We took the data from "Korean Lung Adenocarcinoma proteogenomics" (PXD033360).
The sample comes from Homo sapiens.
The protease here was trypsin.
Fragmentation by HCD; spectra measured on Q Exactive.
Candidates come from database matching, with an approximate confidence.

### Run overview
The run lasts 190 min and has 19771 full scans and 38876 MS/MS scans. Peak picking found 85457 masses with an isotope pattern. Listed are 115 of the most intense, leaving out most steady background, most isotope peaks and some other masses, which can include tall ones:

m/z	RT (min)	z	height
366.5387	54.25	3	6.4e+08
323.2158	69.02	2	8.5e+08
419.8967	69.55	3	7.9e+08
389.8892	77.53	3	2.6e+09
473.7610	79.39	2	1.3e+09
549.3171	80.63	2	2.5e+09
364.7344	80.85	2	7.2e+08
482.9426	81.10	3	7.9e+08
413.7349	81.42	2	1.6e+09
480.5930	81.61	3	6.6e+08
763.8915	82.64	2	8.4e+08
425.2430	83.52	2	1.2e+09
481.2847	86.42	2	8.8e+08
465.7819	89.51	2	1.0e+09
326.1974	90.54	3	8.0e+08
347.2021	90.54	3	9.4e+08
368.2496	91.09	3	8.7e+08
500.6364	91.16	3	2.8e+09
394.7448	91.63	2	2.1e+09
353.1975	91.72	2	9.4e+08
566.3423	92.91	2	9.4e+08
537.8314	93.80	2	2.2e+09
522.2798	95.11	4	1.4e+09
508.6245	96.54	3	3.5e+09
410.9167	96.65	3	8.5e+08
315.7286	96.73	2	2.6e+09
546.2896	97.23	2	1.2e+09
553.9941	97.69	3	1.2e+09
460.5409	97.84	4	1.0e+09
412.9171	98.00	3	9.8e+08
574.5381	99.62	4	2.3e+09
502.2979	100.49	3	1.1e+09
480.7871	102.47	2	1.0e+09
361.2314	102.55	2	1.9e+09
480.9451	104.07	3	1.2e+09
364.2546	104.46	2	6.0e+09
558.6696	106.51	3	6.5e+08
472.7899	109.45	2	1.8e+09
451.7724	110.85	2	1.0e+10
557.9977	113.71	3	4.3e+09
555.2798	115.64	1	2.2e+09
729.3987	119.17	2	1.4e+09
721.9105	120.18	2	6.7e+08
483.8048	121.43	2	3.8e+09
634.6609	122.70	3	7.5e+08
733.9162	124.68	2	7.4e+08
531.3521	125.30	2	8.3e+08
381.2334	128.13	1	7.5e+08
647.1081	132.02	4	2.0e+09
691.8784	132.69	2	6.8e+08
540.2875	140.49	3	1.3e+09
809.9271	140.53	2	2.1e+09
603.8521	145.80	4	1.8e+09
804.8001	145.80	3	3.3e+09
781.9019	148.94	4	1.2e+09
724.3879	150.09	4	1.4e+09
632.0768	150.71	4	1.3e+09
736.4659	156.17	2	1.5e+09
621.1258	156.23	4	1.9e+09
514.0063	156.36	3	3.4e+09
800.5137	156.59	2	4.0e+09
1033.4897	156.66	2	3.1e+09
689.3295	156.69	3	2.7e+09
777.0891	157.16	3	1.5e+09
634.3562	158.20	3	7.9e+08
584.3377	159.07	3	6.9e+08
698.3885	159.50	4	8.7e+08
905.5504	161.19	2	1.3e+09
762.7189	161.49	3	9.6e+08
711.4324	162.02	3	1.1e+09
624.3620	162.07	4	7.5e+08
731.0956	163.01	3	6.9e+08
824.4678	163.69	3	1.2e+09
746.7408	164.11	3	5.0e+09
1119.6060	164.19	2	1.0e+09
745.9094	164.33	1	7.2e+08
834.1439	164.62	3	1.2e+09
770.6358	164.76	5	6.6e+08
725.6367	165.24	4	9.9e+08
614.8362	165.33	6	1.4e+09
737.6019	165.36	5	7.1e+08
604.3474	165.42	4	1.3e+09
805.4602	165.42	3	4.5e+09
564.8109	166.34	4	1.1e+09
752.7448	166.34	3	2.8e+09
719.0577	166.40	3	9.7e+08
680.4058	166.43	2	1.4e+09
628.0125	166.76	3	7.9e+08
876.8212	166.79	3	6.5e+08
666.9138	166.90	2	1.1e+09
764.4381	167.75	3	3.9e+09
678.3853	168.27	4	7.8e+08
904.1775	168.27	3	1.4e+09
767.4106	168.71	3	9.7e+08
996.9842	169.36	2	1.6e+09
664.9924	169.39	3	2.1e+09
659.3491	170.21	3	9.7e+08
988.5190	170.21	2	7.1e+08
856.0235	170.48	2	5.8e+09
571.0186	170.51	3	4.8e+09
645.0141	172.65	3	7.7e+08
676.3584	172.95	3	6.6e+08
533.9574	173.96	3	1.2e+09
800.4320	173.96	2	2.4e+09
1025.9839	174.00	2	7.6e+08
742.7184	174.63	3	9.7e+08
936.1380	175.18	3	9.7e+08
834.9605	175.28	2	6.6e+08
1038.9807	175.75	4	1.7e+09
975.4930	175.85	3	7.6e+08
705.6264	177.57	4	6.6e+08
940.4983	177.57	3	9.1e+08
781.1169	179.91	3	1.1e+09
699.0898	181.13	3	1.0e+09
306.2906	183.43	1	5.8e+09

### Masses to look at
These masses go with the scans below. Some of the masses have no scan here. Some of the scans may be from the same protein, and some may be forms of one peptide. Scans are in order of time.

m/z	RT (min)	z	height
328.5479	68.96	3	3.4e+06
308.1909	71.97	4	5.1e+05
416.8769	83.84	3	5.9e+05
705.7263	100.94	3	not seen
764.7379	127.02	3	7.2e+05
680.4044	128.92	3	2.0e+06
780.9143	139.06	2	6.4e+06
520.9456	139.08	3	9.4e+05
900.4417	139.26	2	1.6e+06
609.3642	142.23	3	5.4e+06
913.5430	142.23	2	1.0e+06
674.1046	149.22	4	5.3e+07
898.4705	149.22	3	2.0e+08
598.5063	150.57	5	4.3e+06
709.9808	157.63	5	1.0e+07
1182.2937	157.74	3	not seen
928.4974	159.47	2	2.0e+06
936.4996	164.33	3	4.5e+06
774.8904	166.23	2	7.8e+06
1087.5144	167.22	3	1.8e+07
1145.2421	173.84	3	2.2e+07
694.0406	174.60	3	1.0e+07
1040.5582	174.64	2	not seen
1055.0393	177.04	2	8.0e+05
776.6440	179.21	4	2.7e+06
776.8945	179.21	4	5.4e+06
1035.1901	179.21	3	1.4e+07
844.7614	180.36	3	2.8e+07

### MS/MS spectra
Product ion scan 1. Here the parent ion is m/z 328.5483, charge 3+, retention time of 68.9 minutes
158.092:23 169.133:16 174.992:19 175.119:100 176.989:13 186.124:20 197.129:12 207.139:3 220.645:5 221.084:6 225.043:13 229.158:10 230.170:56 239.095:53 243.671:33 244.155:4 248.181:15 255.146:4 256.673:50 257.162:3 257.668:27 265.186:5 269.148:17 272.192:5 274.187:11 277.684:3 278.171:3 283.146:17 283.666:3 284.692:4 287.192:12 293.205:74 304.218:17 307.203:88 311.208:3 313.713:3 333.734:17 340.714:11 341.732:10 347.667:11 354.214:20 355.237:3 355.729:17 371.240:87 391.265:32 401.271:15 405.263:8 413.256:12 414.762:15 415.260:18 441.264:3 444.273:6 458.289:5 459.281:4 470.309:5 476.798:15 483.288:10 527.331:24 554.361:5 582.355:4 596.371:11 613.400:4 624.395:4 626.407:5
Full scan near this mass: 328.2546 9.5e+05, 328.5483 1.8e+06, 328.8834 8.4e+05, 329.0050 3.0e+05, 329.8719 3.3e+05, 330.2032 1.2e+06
Fragment assignments: y1 175.119, y2 274.187, y3 371.240, y3(2+) 186.124, y4 470.309, y5 527.331, b1 287.192, b2(2+) 229.158, b3(2+) 257.668, b4 613.400, b4(2+) 307.203, b5(2+) 355.729, b6(2+) 405.263, y1-NH3 158.092, y2-NH3 257.162, y3-NH3 354.214, y6-NH3(2+) 340.714, b2-NH3(2+) 220.645, b4-NH3 596.371, int VP-CO 169.133, int VP 197.129, cleaved tag 230.170
Best match: [TMT6plex]-GR[Methyl]GVPVR
Posterior probability: 0.90
From: KH domain-containing, RNA-binding, signal transduction-associated protein 1 (KHDRBS1, Q07666)

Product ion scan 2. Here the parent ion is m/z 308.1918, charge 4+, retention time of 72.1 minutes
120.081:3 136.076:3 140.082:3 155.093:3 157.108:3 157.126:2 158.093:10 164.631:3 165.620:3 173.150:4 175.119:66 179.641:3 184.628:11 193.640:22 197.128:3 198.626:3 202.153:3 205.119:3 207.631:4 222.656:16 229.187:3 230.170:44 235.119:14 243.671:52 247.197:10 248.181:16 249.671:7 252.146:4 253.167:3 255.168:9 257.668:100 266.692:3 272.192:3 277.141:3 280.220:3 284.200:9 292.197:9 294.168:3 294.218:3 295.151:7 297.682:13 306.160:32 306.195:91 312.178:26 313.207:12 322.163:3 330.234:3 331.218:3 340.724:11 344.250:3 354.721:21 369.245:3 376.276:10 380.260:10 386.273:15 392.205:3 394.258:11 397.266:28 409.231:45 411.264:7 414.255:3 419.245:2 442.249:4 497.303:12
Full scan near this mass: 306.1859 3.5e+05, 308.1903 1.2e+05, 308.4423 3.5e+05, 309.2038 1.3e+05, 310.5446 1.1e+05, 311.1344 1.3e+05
Fragment assignments: y1 175.119, y2 312.178, y3 409.231, y3(2+) 205.119, b1 386.273, b1(2+) 193.640, b2(2+) 257.668, b3(2+) 306.195, b4(2+) 354.721, b5(2+) 411.264, y1-H2O 157.108, y1-NH3 158.093, y2-H2O 294.168, y2-NH3 295.151, y3-NH3 392.205, b2-NH3 497.303, b3-NH3(2+) 297.682, int PH 235.119, cleaved tag 230.170
Best match: [TMT6plex]-RQPPLPHR
Posterior probability: 0.99
From: KH domain-containing, RNA-binding, signal transduction-associated protein 1 (KHDRBS1, Q07666)

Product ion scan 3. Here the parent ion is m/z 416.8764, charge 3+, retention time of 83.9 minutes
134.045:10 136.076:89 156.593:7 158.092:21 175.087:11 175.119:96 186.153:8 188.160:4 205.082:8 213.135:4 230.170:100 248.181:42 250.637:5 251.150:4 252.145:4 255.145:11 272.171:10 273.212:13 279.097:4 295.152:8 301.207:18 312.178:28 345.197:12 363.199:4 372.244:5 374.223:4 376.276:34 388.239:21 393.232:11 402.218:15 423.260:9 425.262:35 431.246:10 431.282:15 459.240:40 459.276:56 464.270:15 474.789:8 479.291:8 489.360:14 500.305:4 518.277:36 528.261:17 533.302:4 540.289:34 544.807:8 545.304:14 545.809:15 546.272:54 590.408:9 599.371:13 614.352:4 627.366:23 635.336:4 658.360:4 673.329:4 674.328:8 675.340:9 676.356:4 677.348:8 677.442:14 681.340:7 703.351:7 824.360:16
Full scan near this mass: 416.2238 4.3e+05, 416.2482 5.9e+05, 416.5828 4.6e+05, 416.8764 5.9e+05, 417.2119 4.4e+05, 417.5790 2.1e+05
Fragment assignments: y1 175.119, y2 312.178, y2(2+) 156.593, y3 425.262, y3(2+) 213.135, y4 540.289, y5 703.351, b1 345.197, b2 402.218, b3 459.240, b4 546.272, b6 824.360, y1-NH3 158.092, y2-NH3 295.152, b4-H2O 528.261, a2 374.223, a3 431.246, a4 518.277, int LH 251.150, int YD 279.097, Y immonium 136.076, cleaved tag 230.170
Best match: [TMT6plex]-DGGSYDLHR
Posterior probability: 0.99
From: Extracellular sulfatase Sulf-1 (SULF1, Q8IWU6)

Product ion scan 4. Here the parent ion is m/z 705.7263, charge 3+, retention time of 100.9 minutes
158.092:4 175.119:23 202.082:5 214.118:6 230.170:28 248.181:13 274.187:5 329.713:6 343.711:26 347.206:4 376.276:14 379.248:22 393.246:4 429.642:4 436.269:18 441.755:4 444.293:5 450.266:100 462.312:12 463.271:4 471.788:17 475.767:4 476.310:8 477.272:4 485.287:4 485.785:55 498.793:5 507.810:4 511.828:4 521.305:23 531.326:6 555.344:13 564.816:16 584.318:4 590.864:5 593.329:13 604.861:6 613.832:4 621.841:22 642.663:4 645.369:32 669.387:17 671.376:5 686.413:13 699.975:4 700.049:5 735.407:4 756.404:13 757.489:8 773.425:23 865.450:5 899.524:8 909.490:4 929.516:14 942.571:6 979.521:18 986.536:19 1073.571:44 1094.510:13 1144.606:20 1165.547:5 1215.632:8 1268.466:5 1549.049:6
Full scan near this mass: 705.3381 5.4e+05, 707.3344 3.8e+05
Fragment assignments: y1 175.119, y2 274.187, y4 444.293, y5 531.326, y6 645.369, y7 773.425, y9 929.516, y10 986.536, y11 1073.571, y12 1144.606, b4 686.413, b4(2+) 343.711, b5(2+) 393.246, b6 899.524, b6(2+) 450.266, b7(2+) 485.785, b8(2+) 521.305, b9(2+) 564.816, b10(2+) 593.329, b11(2+) 621.841, b12(2+) 671.376, b13(2+) 735.407, y1-NH3 158.092, y7-NH3 756.404, b3-NH3 555.344, b4-NH3 669.387, b6-NH3(2+) 441.755, b7-NH3(2+) 477.272, int NS 202.082, int VN 214.118, cleaved tag 230.170
Best match: [TMT6plex]-RSVNVNAASGGVQNSGIVR as its M+1 isotope
Posterior probability: 0.99
From: Protein NEDD1 (NEDD1, Q8NHV4)

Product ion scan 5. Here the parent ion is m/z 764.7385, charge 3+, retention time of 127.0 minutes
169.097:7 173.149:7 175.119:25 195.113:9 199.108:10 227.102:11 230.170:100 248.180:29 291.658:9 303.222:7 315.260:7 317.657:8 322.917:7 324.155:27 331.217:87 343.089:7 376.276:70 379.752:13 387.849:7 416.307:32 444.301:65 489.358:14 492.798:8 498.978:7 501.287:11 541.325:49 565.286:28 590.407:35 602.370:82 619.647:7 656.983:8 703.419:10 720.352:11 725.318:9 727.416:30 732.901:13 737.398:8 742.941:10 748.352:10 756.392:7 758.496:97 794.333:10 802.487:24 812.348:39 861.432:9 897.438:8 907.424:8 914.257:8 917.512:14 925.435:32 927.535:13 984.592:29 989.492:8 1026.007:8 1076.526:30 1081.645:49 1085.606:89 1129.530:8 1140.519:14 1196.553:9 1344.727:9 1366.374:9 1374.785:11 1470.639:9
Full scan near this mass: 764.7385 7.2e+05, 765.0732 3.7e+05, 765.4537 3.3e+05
Fragment assignments: y1 376.276, y2 489.358, y3 590.407, y5 758.496, y5(2+) 379.752, y7 984.592, y7(2+) 492.798, y8 1081.645, y8(2+) 541.325, b1 331.217, b3 565.286, b4 725.318, b5 812.348, b6 925.435, b8 1140.519, b3-CH4SO 501.287, b5-CH4SO 748.352, b5-H2O 794.333, b6-CH4SO 861.432, b6-H2O 907.424, b7-CH4SO 989.492, b8-CH4SO 1076.526, a1 303.222, a6 897.438, int AP 169.097, int PP 195.113, int PE-CO 199.108, int PE 227.102, int PPE 324.155, cleaved tag 230.170
Best match: [TMT6plex]-TSM[Oxidation]C[Carbamidomethyl]SIQSAPPEPATLK[TMT6plex]
Posterior probability: 0.99
From: Calpastatin (CAST, P20810)

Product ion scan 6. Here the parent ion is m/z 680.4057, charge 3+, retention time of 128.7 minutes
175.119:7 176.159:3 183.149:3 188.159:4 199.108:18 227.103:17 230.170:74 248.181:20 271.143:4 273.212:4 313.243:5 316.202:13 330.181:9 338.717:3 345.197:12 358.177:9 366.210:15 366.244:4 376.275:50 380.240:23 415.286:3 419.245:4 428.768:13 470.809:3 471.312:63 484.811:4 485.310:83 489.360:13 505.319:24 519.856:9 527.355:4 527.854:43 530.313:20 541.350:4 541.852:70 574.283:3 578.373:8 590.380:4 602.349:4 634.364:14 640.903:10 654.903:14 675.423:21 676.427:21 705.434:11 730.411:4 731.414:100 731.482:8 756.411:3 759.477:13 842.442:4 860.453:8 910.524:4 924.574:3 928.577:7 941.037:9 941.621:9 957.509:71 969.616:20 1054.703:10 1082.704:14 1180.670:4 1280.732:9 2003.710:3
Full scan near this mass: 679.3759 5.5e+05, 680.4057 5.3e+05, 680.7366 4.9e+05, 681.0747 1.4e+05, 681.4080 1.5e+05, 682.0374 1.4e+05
Fragment assignments: y1 376.275, y2 505.319, y3 634.364, y4 731.414, y4(2+) 366.210, y5 860.453, y6 957.509, y9 1280.732, b1 345.197, b3 759.477, b3(2+) 380.240, b4(2+) 428.768, b5 969.616, b5(2+) 485.310, b6 1082.704, b6(2+) 541.852, b7(2+) 590.380, b8(2+) 654.903, y5-H2O 842.442, a3 731.482, a5 941.621, a6 1054.703, int PE-CO 199.108, int PE 227.103, int GK[TMT6plex] 415.286, cleaved tag 230.170
Best match: [TMT6plex]-DGK[TMT6plex]PLLPEPEEK[TMT6plex]
Posterior probability: 0.99
From: Calpastatin (CAST, P20810)

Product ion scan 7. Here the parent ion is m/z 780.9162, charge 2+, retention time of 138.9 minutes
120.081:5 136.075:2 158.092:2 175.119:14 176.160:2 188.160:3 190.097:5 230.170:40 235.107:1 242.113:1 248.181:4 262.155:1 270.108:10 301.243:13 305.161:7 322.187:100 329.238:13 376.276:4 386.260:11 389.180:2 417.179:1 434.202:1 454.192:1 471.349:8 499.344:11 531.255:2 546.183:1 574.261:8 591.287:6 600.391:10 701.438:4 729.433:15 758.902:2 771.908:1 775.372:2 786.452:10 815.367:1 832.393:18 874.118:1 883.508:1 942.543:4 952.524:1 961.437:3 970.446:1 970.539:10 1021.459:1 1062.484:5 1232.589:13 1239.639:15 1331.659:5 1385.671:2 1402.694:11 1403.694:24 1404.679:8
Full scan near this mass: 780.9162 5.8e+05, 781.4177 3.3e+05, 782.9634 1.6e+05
Fragment assignments: y1 175.119, y2 322.187, y5 591.287, y7 775.372, y8 832.393, y9 961.437, y10 1062.484, y12 1232.589, b1 329.238, b2 386.260, b3 499.344, b4 600.391, b5 729.433, b6 786.452, b7 883.508, b8 970.539, b11 1239.639, y1-NH3 158.092, y2-NH3 305.161, y5-NH3 574.261, y8-NH3 815.367, b8-H2O 952.524, a1 301.243, a3 471.349, a5 701.438, a8 942.543, precursor-H2O(2+) 771.908, int GPS 242.113, int PGD 270.108, int PGDF 417.179, int PSPGD 454.192, F immonium 120.081, cleaved tag 230.170
Best match: [TMT6plex]-VGLTEGPSPGDFR
Posterior probability: 0.99
From: Pulmonary surfactant-associated protein A1 (SFTPA1, Q8IWL2) (or a close relative)

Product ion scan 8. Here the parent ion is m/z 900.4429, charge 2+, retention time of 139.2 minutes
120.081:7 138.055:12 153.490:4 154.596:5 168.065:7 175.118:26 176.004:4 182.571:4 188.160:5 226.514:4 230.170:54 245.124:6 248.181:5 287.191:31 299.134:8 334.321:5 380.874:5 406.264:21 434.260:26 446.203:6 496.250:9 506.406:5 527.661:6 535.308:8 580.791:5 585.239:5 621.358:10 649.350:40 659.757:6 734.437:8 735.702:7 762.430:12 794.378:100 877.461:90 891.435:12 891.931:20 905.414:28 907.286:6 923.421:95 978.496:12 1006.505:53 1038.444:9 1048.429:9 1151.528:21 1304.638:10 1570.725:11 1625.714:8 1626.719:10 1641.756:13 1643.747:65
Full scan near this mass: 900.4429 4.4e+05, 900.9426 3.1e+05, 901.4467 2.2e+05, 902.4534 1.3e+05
Fragment assignments: y1 175.118, y4 496.250, y7 794.378, y8 923.421, y9 1038.444, y10 1151.528, b1 287.191, b2 434.260, b3 535.308, b4 649.350, b5 762.430, b6 877.461, b7 1006.505, b10 1304.638, y2-NH3 245.124, y8-H2O 905.414, a2 406.264, a4 621.358, a5 734.437, precursor-H2O(2+) 891.435, precursor-NH3(2+) 891.931, int PSN 299.134, int PSNF 446.203, F immonium 120.081, cleaved tag 230.170
Best match: [TMT6plex]-GFTNLDEPSNFSSR
Posterior probability: 0.99
From: [F-actin]-monooxygenase MICAL2 (MICAL2, O94851)

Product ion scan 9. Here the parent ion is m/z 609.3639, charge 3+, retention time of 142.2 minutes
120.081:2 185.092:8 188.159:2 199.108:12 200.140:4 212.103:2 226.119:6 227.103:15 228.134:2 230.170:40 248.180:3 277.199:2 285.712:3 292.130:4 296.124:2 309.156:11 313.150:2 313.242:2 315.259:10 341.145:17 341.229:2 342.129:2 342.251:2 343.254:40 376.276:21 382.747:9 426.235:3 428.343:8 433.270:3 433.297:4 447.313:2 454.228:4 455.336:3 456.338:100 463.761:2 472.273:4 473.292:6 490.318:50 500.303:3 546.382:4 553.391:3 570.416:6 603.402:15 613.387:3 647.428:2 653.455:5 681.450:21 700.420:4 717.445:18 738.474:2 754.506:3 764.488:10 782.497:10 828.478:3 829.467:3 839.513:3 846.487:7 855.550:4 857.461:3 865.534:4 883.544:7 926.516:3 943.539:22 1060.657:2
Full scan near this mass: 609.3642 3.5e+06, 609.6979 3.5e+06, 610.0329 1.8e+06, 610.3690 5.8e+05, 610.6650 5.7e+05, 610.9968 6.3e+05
Fragment assignments: y1 376.276, y2 490.318, y3 603.402, y4 717.445, y5 846.487, y6 943.539, y6(2+) 472.273, b1 343.254, b2 456.338, b3 553.391, b4 681.450, b5 782.497, b6 883.544, y2-NH3 473.292, y4-NH3 700.420, y5-H2O 828.478, y5-NH3 829.467, y6-NH3 926.516, y6-NH3(2+) 463.761, b5-H2O 764.488, b6-H2O 865.534, a1 315.259, a2 428.343, a4 653.455, a5 754.506, a6 855.550, int TP 199.108, int NI-CO 200.140, int PQ 226.119, int PE 227.103, int NI 228.134, int PEN 341.145, int PENI 454.228, cleaved tag 230.170
Best match: [TMT6plex]-LLPQTTPENINK[TMT6plex]
Posterior probability: 0.99
From: [F-actin]-monooxygenase MICAL2 (MICAL2, O94851)

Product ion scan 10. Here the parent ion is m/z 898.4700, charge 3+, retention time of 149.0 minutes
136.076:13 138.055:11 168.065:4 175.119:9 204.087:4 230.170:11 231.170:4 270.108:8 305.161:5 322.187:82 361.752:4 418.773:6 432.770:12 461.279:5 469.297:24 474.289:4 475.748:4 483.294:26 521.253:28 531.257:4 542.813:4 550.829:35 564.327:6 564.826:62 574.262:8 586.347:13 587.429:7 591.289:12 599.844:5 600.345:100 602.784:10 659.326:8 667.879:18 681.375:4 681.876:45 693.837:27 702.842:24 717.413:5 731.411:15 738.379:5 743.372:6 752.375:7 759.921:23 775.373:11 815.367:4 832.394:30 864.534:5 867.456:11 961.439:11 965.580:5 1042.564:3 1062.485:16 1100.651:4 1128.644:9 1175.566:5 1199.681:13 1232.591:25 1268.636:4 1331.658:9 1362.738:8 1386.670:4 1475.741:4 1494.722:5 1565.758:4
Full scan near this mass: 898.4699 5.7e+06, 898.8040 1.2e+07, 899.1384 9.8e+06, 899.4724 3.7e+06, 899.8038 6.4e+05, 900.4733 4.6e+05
Compared with scan 7, the neutral mass is about 1132.57 Da heavier. The peaks in common include scan 7's y1, y2, y5, y7, y8, y9, y10 and y12.
Fragment assignments: y1 175.119, y2 322.187, y5 591.289, y7 775.373, y8 832.394, y9 961.439, y10 1062.485, y11 1175.566, y12 1232.591, y13 1331.658, y14 1494.722, y15 1565.758, b1 587.429, b3 864.534, b3(2+) 432.770, b4 965.580, b4(2+) 483.294, b5 1128.644, b5(2+) 564.826, b6 1199.681, b6(2+) 600.345, b7 1362.738, b7(2+) 681.876, b8(2+) 731.411, b9(2+) 759.921, y2-NH3 305.161, y5-NH3 574.262, y8-NH3 815.367, b4-H2O(2+) 474.289, a5 1100.651, int PGD 270.108, Y immonium 136.076, cleaved tag 230.170
Best match: [TMT6plex]-K[TMT6plex]YNTYAYVGLTEGPSPGDFR
Posterior probability: 0.99
From: Pulmonary surfactant-associated protein A1 (SFTPA1, Q8IWL2) (or a close relative)

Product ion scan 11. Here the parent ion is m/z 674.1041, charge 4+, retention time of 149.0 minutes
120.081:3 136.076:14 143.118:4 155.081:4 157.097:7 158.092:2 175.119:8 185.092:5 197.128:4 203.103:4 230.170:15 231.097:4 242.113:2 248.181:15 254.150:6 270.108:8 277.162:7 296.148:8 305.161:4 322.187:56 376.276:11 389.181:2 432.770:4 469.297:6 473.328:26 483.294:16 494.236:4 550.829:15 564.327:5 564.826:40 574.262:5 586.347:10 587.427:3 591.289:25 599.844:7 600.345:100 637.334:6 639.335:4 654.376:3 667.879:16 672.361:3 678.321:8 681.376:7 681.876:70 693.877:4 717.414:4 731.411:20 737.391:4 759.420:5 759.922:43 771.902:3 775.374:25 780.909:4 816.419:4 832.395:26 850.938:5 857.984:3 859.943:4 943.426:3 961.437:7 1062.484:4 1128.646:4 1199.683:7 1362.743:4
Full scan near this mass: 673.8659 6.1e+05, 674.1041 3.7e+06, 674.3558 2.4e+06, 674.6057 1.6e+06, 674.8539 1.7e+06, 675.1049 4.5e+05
Same neutral mass as scan 10, in a different charge state and at about the same time. Recurring here: scan 10's b9(2+), y1, y2, y5, y7, y8, y9 and y10.
Fragment assignments: y1 175.119, y2 322.187, y4 494.236, y5 591.289, y5(2+) 296.148, y6 678.321, y7 775.374, y8 832.395, y9 961.437, y10 1062.484, b1 587.427, b3(2+) 432.770, b4(2+) 483.294, b5 1128.646, b5(2+) 564.826, b6 1199.683, b6(2+) 600.345, b7 1362.743, b7(2+) 681.876, b8(2+) 731.411, b9(2+) 759.922, y1-NH3 158.092, y2-NH3 305.161, y5-NH3 574.262, y9-H2O 943.426, b11-H2O(2+) 857.984, int GP 155.081, int VG 157.097, int PS 185.092, int TE-CO 203.103, int TE 231.097, int GPS 242.113, int PGD 270.108, F immonium 120.081, Y immonium 136.076, cleaved tag 230.170
Best match: [TMT6plex]-K[TMT6plex]YNTYAYVGLTEGPSPGDFR
Posterior probability: 0.99
From: Pulmonary surfactant-associated protein A1 (SFTPA1, Q8IWL2) (or a close relative)

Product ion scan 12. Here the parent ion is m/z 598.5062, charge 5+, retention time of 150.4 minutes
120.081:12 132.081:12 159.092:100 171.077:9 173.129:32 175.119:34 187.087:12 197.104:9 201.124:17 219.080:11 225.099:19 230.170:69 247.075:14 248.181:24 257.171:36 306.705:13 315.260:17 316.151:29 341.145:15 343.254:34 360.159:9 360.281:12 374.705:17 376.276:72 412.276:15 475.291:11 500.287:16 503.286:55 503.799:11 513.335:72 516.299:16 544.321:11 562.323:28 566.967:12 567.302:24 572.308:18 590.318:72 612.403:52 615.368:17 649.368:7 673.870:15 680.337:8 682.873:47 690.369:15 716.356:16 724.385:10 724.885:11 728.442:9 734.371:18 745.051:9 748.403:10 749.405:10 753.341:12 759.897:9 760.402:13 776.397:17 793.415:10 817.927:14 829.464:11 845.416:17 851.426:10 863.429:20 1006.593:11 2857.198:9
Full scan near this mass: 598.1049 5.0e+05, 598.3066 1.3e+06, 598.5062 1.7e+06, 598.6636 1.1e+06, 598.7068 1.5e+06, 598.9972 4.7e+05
Fragment assignments: y1 376.276, y2 513.335, y2(2+) 257.171, y3 612.403, y3(2+) 306.705, b1 343.254, b2 503.286, b3 590.318, b4 776.397, b5 863.429, b3-H2O 572.308, b5-H2O 845.416, a1 315.260, a2 475.291, a3 562.323, a4 748.403, int SL-CO 173.129, int SH-CO 197.104, int SL 201.124, int DM-CO 219.080, int SH 225.099, int DM 247.075, int SLD 316.151, int PQD 341.145, int LDM 360.159, W immonium 159.092, cleaved tag 230.170, a4+i 749.405
Best match: [TMT6plex]-IC[Carbamidomethyl]SWSLDMLSHPQDSM[Oxidation]ELVHK[TMT6plex] as its M+1 isotope
Posterior probability: 0.55
Alternative assignments: [TMT6plex]-IC[Carbamidomethyl]SWSLDM[Oxidation]LSHPQDSMELVHK[TMT6plex] as its M+1 isotope - 0.30
From: Cytoplasmic dynein 1 intermediate chain 2 (DYNC1I2, Q13409)

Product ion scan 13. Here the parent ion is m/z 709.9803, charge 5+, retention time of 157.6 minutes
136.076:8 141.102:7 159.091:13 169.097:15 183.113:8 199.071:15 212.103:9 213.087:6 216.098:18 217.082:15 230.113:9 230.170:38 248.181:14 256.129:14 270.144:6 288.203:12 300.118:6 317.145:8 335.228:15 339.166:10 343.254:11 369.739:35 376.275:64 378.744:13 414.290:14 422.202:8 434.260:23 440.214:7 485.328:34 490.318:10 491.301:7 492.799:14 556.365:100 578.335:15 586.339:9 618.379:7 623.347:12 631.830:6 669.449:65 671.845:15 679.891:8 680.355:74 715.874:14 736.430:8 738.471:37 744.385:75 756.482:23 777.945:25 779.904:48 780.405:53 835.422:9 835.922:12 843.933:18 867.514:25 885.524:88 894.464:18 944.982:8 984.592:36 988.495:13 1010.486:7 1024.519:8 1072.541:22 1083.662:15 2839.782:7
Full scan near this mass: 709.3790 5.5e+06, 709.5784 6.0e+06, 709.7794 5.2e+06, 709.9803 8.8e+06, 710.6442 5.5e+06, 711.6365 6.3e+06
Fragment assignments: y1 376.275, y2 491.301, y3 578.335, y6 894.464, y9(2+) 631.830, y10(2+) 680.355, y11(2+) 715.874, y12(2+) 744.385, y13(2+) 779.904, y14(2+) 843.933, y16(2+) 944.982, y17(2+) 988.495, y19(2+) 1072.541, b1 343.254, b2 414.290, b3 485.328, b4 556.365, b5 669.449, b6 756.482, b7 885.524, b8 984.592, b9 1083.662, y10-NH3(2+) 671.845, y14-NH3(2+) 835.422, b6-H2O 738.471, b7-H2O 867.514, int PA-CO 141.102, int PA 169.097, int SE-H2O 199.071, int QT-H2O 212.103, int SQ 216.098, int SE 217.082, int QT 230.113, int PAS 256.129, int TPA 270.144, int SQT 317.145, cleaved tag 230.170, y13(2+)+i 780.405, y14-NH3(2+)+i 835.922
Best match: [TMT6plex]-LAAAISEVVSQTPASTTQAGAPPRDTSQSDK[TMT6plex] as its M+3 isotope
Posterior probability: 0.95
From: Calpastatin (CAST, P20810)

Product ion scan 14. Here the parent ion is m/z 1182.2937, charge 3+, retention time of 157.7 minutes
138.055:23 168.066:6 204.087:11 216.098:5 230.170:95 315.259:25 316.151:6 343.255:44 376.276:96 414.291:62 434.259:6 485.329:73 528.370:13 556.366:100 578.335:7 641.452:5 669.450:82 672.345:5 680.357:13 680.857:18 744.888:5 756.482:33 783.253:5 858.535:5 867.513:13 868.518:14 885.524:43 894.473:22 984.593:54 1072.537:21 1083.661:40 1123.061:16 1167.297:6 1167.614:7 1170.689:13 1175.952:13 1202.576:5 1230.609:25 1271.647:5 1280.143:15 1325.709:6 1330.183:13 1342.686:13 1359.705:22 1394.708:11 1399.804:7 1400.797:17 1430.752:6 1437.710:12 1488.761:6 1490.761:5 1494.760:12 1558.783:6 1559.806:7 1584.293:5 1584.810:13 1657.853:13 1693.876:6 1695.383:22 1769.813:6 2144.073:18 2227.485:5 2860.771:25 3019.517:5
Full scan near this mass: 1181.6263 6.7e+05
Fragment assignments: y1 376.276, y3 578.335, y6 894.473, y10 1359.705, y10(2+) 680.357, y11 1430.752, y19 2144.073, y19(2+) 1072.537, y20(2+) 1123.061, y22(2+) 1230.609, y23(2+) 1280.143, y26(2+) 1437.710, b1 343.255, b2 414.291, b3 485.329, b4 556.366, b5 669.450, b6 756.482, b7 885.524, b8 984.593, b9 1083.661, b10 1170.689, b12 1399.804, b30(2+) 1584.293, y10-NH3 1342.686, b7-H2O 867.513, a1 315.259, a4 528.370, a5 641.452, precursor-NH3(3+) 1175.952, int SQ 216.098, int SEV 316.151, cleaved tag 230.170, y10(2+)+i 680.857, b7-H2O+i 868.518, b12+i 1400.797
Best match: [TMT6plex]-LAAAISEVVSQTPASTTQAGAPPRDTSQSDK[TMT6plex] as its M+2 isotope
Posterior probability: 0.99
From: Calpastatin (CAST, P20810)

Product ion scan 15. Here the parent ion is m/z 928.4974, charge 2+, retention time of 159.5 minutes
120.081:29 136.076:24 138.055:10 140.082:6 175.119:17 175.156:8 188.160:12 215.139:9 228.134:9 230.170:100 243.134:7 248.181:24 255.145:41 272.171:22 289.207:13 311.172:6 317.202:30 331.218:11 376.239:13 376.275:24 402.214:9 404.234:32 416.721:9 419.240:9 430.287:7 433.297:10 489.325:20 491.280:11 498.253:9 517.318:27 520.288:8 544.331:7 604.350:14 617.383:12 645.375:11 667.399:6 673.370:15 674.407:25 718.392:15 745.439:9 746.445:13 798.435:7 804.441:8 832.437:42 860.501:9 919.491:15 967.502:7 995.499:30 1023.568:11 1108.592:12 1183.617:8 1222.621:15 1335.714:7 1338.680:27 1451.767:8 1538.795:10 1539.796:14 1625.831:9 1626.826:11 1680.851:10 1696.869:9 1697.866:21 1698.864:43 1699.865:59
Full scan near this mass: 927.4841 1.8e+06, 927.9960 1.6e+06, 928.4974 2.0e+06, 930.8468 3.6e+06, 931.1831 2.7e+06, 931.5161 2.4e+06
Fragment assignments: y1 175.119, y2 272.171, y3 419.240, y4 520.288, y7 860.501, y8 1023.568, y11 1338.680, y12 1451.767, y13 1538.795, b1 317.202, b2 404.234, b3 517.318, b4 604.350, b5 718.392, b6 832.437, b7 995.499, b8 1108.592, b9 1222.621, b10 1335.714, y2-NH3 255.145, y3-NH3 402.214, a1 289.207, a2 376.239, a3 489.325, a6 804.441, a7 967.502, precursor-NH3(2+) 919.491, int LT 215.139, int LN 228.134, F immonium 120.081, Y immonium 136.076, cleaved tag 230.170, y13+i 1539.796
Best match: [TMT6plex]-SSISNNYLNLTFPR as its M+1 isotope
Posterior probability: 0.99
From: [F-actin]-monooxygenase MICAL2 (MICAL2, O94851)

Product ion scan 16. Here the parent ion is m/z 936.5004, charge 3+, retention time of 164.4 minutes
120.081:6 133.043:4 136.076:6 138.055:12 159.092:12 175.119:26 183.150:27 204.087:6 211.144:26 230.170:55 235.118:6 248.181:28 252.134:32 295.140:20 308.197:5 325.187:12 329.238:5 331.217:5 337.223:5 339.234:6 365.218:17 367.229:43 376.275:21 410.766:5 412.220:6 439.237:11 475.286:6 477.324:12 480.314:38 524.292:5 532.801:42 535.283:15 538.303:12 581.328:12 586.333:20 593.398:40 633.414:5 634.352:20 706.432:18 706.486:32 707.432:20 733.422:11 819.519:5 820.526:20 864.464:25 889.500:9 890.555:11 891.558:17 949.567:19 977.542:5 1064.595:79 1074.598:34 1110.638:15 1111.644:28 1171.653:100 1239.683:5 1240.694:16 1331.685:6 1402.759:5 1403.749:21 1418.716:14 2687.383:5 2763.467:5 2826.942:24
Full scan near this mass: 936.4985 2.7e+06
Fragment assignments: y1 175.119, y5 535.283, y6 634.352, y7 733.422, y8 864.464, y9 977.542, y10 1074.598, y11 1171.653, y11(2+) 586.333, y12 1331.685, y13 1418.716, b1 367.229, b2 480.314, b3 593.398, b4 706.486, b5 820.526, b5(2+) 410.766, b6 949.567, b6(2+) 475.286, b7 1064.595, b7(2+) 532.801, b8(2+) 581.328, b7-NH3(2+) 524.292, a1 339.234, precursor(2+) 1403.749, int PL-CO 183.150, int PL 211.144, int PPL 308.197, int PLN 325.187, int PLNS 412.220, int PPLM 439.237, int PPLMV 538.303, C(cam) immonium 133.043, cleaved tag 230.170
Best match: [TMT6plex]-HLLLNEDPLNSC[Carbamidomethyl]PPLMVVATTSR as its M+1 isotope
Posterior probability: 0.98
From: Peroxisomal ATPase PEX6 (PEX6, Q13608)

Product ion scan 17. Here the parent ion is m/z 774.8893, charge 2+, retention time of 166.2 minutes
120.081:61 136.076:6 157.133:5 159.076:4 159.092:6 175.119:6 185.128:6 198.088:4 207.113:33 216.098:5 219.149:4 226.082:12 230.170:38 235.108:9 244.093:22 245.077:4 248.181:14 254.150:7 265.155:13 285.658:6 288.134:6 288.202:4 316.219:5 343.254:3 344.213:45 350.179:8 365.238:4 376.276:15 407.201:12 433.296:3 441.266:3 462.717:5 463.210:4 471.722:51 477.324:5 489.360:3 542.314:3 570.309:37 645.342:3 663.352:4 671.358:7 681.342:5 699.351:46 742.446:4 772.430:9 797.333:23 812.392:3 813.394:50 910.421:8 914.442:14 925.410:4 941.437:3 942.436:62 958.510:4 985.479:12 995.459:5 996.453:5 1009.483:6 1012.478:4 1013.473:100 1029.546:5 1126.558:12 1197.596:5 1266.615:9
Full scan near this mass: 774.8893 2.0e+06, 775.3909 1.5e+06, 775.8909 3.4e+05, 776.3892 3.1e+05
Fragment assignments: y2 265.155, b1 344.213, b2 441.266, b3 570.309, b4 699.351, b5 813.394, b6 942.436, b7 1013.473, b8 1126.558, b9 1197.596, b4-H2O 681.342, b6-NH3 925.410, b7-H2O 995.459, b7-NH3 996.453, b10-H2O 1266.615, a1 316.219, a3 542.314, a4 671.358, a6 914.442, a7 985.479, int AI-CO 157.133, int AS 159.076, int AI 185.128, int SF-CO 207.113, int EN-CO 216.098, int EN-H2O 226.082, int SF 235.108, int EN 244.093, F immonium 120.081, cleaved tag 230.170
Best match: [TMT6plex]-NPEENEAIASFV
Posterior probability: 0.99
From: Pulmonary surfactant-associated protein A1 (SFTPA1, Q8IWL2) (or a close relative)

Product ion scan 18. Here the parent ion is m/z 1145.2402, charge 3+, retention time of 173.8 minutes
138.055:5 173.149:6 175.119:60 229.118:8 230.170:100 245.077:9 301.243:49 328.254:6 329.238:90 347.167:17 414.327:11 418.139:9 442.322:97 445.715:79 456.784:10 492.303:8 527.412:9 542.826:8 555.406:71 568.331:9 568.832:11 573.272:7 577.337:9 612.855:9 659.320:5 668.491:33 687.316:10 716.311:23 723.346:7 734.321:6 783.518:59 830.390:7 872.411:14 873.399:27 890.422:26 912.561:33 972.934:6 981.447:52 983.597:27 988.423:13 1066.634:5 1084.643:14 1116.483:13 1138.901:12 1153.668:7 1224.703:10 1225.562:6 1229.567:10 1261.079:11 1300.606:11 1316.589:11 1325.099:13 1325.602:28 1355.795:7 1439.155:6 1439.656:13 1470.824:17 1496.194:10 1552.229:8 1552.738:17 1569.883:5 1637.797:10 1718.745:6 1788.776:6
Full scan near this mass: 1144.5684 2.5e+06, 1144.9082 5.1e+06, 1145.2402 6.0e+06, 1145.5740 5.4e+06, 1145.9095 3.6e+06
Fragment assignments: y1 175.119, y3 347.167, y7 890.422, y7(2+) 445.715, y11(2+) 659.320, y12(2+) 723.346, y16(2+) 981.447, y23(2+) 1325.099, y25(2+) 1439.155, y27(2+) 1552.229, b1 329.238, b2 442.322, b3 555.406, b4 668.491, b5 783.518, b6 912.561, b7 983.597, b8 1084.643, b11 1355.795, b12 1470.824, b13 1569.883, y5-NH3 573.272, y6-NH3 687.316, y7-H2O 872.411, y7-NH3 873.399, y8-NH3 988.423, y9-NH3 1116.483, y10-NH3 1229.567, y11-NH3 1300.606, y16-NH3(2+) 972.934, y23-NH3(2+) 1316.589, b8-H2O 1066.634, b9-H2O 1153.668, b10-H2O 1224.703, a1 301.243, a2 414.327, a3 527.412, precursor-NH3(3+) 1138.901, int LD 229.118, int DE 245.077, int QC[Carbamidomethyl]E 418.139, cleaved tag 230.170, y23(2+)+i 1325.602, y25(2+)+i 1439.656, y27(2+)+i 1552.738
Best match: [TMT6plex]-VLILDEATSALDVQC[Carbamidomethyl]EQALQDWNSRGDR as its M+2 isotope
Posterior probability: 0.98
From: Antigen peptide transporter 2 (TAP2, Q03519)

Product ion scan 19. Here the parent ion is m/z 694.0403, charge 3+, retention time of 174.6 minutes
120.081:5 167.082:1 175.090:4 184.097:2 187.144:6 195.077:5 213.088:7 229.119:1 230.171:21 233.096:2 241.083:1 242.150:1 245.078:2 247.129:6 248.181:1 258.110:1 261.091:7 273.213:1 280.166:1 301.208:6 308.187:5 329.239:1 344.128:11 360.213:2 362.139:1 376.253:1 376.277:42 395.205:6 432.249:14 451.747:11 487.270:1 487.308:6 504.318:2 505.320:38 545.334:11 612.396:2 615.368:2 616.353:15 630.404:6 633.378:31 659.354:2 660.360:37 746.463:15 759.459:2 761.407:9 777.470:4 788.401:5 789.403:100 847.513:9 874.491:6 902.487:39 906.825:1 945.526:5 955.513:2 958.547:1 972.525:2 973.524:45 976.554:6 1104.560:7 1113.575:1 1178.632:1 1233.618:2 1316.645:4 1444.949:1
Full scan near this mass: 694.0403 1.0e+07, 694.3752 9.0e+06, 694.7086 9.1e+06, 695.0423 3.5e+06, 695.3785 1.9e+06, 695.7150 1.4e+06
Fragment assignments: y1 376.277, y2 505.320, y3 633.378, y4 746.463, y5 847.513, y6 976.554, y8 1178.632, b1 301.208, b2 432.249, b3 545.334, b4 660.360, b5 789.403, b6 902.487, b7 973.524, b8 1104.560, b9 1233.618, y2-H2O 487.308, y3-H2O 615.368, y3-NH3 616.353, y3-H2O(2+) 308.187, y6-H2O 958.547, b7-H2O 955.513, b10-H2O 1316.645, a1 273.213, a5 761.407, a6 874.491, a7 945.526, int LD 229.119, int ME-CO 233.096, int LQ 242.150, int DE 245.078, int QE 258.110, int ME 261.091, int MET-H2O 344.128, int MET 362.139, cleaved tag 230.171
Best match: [TMT6plex]-AMLDELAMETLQEK[TMT6plex]
Posterior probability: 0.99
From: GRIP1-associated protein 1 (GRIPAP1, Q4V328)

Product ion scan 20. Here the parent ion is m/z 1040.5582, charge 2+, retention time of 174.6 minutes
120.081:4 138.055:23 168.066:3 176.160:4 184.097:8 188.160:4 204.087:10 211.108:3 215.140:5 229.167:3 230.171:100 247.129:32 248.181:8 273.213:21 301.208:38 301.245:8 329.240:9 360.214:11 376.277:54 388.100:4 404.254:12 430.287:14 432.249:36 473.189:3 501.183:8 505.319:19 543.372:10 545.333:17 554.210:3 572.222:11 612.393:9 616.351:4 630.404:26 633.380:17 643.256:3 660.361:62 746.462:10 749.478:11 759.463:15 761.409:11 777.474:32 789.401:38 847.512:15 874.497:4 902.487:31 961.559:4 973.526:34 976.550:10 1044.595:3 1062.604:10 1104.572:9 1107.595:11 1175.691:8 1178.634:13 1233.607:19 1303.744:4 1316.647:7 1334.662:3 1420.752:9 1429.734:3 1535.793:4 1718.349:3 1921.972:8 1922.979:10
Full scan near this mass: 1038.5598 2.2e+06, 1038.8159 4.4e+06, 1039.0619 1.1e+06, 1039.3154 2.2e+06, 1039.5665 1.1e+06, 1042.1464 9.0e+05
Same neutral mass as scan 19, at another charge and at about the same time. The peaks in common include that scan's b9, y1, y2, y3, y4, y5, y6 and y8.
Fragment assignments: y1 376.277, y2 505.319, y3 633.380, y4 746.462, y5 847.512, y6 976.550, y7 1107.595, y8 1178.634, y10 1420.752, y11 1535.793, b1 301.208, b2 432.249, b3 545.333, b4 660.361, b5 789.401, b6 902.487, b7 973.526, b8 1104.572, b9 1233.607, b10 1334.662, y3-NH3 616.351, b10-H2O 1316.647, b11-H2O 1429.734, a1 273.213, a2 404.254, a5 761.409, a6 874.497, int TL 215.140, cleaved tag 230.171
Best match: [TMT6plex]-AMLDELAMETLQEK[TMT6plex]
Posterior probability: 0.99
From: GRIP1-associated protein 1 (GRIPAP1, Q4V328)

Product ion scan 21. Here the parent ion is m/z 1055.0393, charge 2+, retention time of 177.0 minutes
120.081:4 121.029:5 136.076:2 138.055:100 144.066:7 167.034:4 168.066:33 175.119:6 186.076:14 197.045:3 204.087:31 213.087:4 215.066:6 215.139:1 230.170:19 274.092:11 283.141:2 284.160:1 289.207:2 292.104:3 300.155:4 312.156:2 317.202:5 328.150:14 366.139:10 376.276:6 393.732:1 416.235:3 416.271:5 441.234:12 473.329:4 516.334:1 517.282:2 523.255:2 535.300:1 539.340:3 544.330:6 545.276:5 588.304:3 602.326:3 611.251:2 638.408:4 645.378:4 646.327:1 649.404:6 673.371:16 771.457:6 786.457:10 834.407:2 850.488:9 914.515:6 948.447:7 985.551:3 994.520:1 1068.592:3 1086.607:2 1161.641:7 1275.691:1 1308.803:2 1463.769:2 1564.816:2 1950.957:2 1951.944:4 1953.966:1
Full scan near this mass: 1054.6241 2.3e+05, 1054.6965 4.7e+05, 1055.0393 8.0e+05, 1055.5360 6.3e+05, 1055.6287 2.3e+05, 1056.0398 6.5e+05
Fragment assignments: y1 175.119, y10 1161.641, y11 1275.691, y13 1463.769, y14 1564.816, b2 416.235, b3 545.276, b4 646.327, b6 834.407, b7 948.447, a3 517.282, F immonium 120.081, cleaved tag 230.170
Best match: [TMT6plex]-GQ[Deamidated]ETSTNPIASIFAWTR
Posterior probability: 0.70
From: Isocitrate dehydrogenase [NADP] cytoplasmic (IDH1, O75874), if the peptide is right

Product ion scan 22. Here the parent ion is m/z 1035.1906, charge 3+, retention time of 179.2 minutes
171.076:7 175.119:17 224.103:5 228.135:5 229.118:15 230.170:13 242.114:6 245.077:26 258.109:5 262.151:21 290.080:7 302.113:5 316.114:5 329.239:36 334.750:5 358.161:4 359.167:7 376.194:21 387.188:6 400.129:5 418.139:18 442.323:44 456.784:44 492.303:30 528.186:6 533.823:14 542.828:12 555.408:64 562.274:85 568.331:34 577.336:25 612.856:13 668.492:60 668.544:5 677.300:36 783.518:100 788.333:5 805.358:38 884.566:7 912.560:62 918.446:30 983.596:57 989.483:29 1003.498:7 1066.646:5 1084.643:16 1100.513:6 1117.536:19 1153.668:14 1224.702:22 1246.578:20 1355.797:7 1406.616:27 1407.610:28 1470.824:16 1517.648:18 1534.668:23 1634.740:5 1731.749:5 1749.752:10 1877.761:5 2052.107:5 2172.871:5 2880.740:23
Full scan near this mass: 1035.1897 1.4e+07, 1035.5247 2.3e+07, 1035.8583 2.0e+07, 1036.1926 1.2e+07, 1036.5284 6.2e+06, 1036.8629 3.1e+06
Fragment assignments: y1 175.119, y2 262.151, y3 376.194, y4 562.274, y5 677.300, y6 805.358, y7 918.446, y8 989.483, y9 1117.536, y10 1246.578, y11 1406.616, y12 1534.668, b1 329.239, b2 442.323, b3 555.408, b4 668.492, b5 783.518, b6 912.560, b7 983.596, b8 1084.643, b11 1355.797, b12 1470.824, y3-NH3 359.167, y6-NH3 788.333, y9-NH3 1100.513, y12-NH3 1517.648, y14-NH3 1731.749, b9-H2O 1153.668, b10-H2O 1224.702, a6 884.566, int VQ 228.135, int LD 229.118, int DE 245.077, int EQ 258.109, int C[Carbamidomethyl]E 290.080, int DW 302.113, int DEA 316.114, int LDE 358.161, int SALD 387.188, int QC[Carbamidomethyl]E-H2O 400.129, int QC[Carbamidomethyl]E 418.139, cleaved tag 230.170, y11+i 1407.610
Best match: [TMT6plex]-VLILDEATSALDVQC[Carbamidomethyl]EQALQDWNSR
Posterior probability: 0.99
From: Antigen peptide transporter 2 (TAP2, Q03519)

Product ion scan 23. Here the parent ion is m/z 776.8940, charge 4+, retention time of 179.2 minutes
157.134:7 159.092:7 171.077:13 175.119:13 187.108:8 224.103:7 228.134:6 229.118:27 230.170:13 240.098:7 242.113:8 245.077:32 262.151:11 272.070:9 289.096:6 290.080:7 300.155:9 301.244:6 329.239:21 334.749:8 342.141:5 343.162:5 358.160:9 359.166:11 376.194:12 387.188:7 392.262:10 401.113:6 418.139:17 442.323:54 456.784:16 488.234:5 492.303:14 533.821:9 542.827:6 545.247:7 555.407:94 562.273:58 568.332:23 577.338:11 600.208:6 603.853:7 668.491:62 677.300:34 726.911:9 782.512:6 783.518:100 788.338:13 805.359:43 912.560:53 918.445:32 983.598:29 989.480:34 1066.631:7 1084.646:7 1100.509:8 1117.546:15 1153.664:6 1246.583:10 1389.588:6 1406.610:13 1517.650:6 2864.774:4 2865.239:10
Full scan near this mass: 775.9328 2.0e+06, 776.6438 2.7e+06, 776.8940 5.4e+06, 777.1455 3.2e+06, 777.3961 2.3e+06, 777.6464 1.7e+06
Fragment assignments: y1 175.119, y2 262.151, y3 376.194, y4 562.273, y5 677.300, y6 805.359, y7 918.445, y8 989.480, y9 1117.546, y10 1246.583, y11 1406.610, b1 329.239, b2 442.323, b3 555.407, b4 668.491, b5 783.518, b6 912.560, b7 983.598, b8 1084.646, y3-NH3 359.166, y4-NH3 545.247, y6-NH3 788.338, y9-NH3 1100.509, y11-NH3 1389.588, y12-NH3 1517.650, b8-H2O 1066.631, b9-H2O 1153.664, a1 301.244, int VQ 228.134, int LD 229.118, int DE 245.077, int C[Carbamidomethyl]E-H2O 272.070, int QC[Carbamidomethyl] 289.096, int C[Carbamidomethyl]E 290.080, int ALD 300.155, int DVQ 343.162, int LDE 358.160, int SALD 387.188, int QC[Carbamidomethyl]E 418.139, W immonium 159.092, cleaved tag 230.170
Best match: [TMT6plex]-VLILDEATSALDVQC[Carbamidomethyl]EQALQDWNSR as its M+1 isotope
Posterior probability: 0.98
From: Antigen peptide transporter 2 (TAP2, Q03519)

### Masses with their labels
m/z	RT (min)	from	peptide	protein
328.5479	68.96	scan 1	[TMT6plex]-GR[Methyl]GVPVR	KHDRBS1
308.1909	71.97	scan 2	[TMT6plex]-RQPPLPHR	KHDRBS1
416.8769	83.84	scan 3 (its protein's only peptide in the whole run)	[TMT6plex]-DGGSYDLHR	SULF1 (rests on one peptide)
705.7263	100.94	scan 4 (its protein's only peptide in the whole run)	[TMT6plex]-RSVNVNAASGGVQNSGIVR as its M+1 isotope	NEDD1 (rests on one peptide)
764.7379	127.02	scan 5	[TMT6plex]-TSM[Oxidation]C[Carbamidomethyl]SIQSAPPEPATLK[TMT6plex]	CAST
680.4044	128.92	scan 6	[TMT6plex]-DGK[TMT6plex]PLLPEPEEK[TMT6plex]	CAST
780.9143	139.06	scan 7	[TMT6plex]-VGLTEGPSPGDFR	SFTPA1 (or a close relative)
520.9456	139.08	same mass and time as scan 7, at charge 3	[TMT6plex]-VGLTEGPSPGDFR	SFTPA1 (or a close relative)
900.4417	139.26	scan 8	[TMT6plex]-GFTNLDEPSNFSSR	MICAL2
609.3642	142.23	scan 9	[TMT6plex]-LLPQTTPENINK[TMT6plex]	MICAL2
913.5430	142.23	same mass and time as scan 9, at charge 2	[TMT6plex]-LLPQTTPENINK[TMT6plex]	MICAL2
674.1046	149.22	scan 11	[TMT6plex]-K[TMT6plex]YNTYAYVGLTEGPSPGDFR	SFTPA1 (or a close relative)
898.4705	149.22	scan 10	[TMT6plex]-K[TMT6plex]YNTYAYVGLTEGPSPGDFR	SFTPA1 (or a close relative)
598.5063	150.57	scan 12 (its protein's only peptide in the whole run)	[TMT6plex]-IC[Carbamidomethyl]SWSLDMLSHPQDSM[Oxidation]ELVHK[TMT6plex] as its M+1 isotope (site uncertain)	DYNC1I2 (rests on one peptide)
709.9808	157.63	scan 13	[TMT6plex]-LAAAISEVVSQTPASTTQAGAPPRDTSQSDK[TMT6plex] as its M+3 isotope	CAST
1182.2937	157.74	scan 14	[TMT6plex]-LAAAISEVVSQTPASTTQAGAPPRDTSQSDK[TMT6plex] as its M+2 isotope	CAST
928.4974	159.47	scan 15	[TMT6plex]-SSISNNYLNLTFPR as its M+1 isotope	MICAL2
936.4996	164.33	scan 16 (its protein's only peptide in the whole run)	[TMT6plex]-HLLLNEDPLNSC[Carbamidomethyl]PPLMVVATTSR as its M+1 isotope	PEX6 (rests on one peptide)
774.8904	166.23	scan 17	[TMT6plex]-NPEENEAIASFV	SFTPA1 (or a close relative)
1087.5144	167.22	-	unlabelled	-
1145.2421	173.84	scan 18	[TMT6plex]-VLILDEATSALDVQC[Carbamidomethyl]EQALQDWNSRGDR as its M+2 isotope	TAP2
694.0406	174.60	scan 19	[TMT6plex]-AMLDELAMETLQEK[TMT6plex]	GRIPAP1
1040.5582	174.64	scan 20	[TMT6plex]-AMLDELAMETLQEK[TMT6plex]	GRIPAP1
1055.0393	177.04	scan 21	[TMT6plex]-GQ[Deamidated]ETSTNPIASIFAWTR (uncertain)	IDH1, if the peptide is right
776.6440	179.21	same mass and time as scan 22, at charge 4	[TMT6plex]-VLILDEATSALDVQC[Carbamidomethyl]EQALQDWNSR	TAP2
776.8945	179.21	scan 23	[TMT6plex]-VLILDEATSALDVQC[Carbamidomethyl]EQALQDWNSR as its M+1 isotope	TAP2
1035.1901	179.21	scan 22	[TMT6plex]-VLILDEATSALDVQC[Carbamidomethyl]EQALQDWNSR	TAP2
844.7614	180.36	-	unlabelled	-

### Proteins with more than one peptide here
- Scans 1 and 2: 2 peptides of KH domain-containing, RNA-binding, signal transduction-associated protein 1 (KHDRBS1, Q07666). These scans cover residues 36-43 and 283-289 of its 443 residues.
- Scans 5, 6, 13 and 14: 3 peptides of Calpastatin (CAST, P20810). These scans cover residues 348-359, 410-426 and 535-565 of its 708 residues.
- Scans 7, 10, 11 and 17: 3 peptides of Pulmonary surfactant-associated protein A1 (SFTPA1, Q8IWL2). These scans cover residues 167-178 and 180-199 of its 248 residues. Each could also come from a close relative.
- Scans 8, 9 and 15: 3 peptides of [F-actin]-monooxygenase MICAL2 (MICAL2, O94851). These scans cover residues 447-458, 647-660 and 682-695 of its 1957 residues.
- Scans 18, 22 and 23: 2 peptides of Antigen peptide transporter 2 (TAP2, Q03519). These scans cover residues 627-654 of its 686 residues.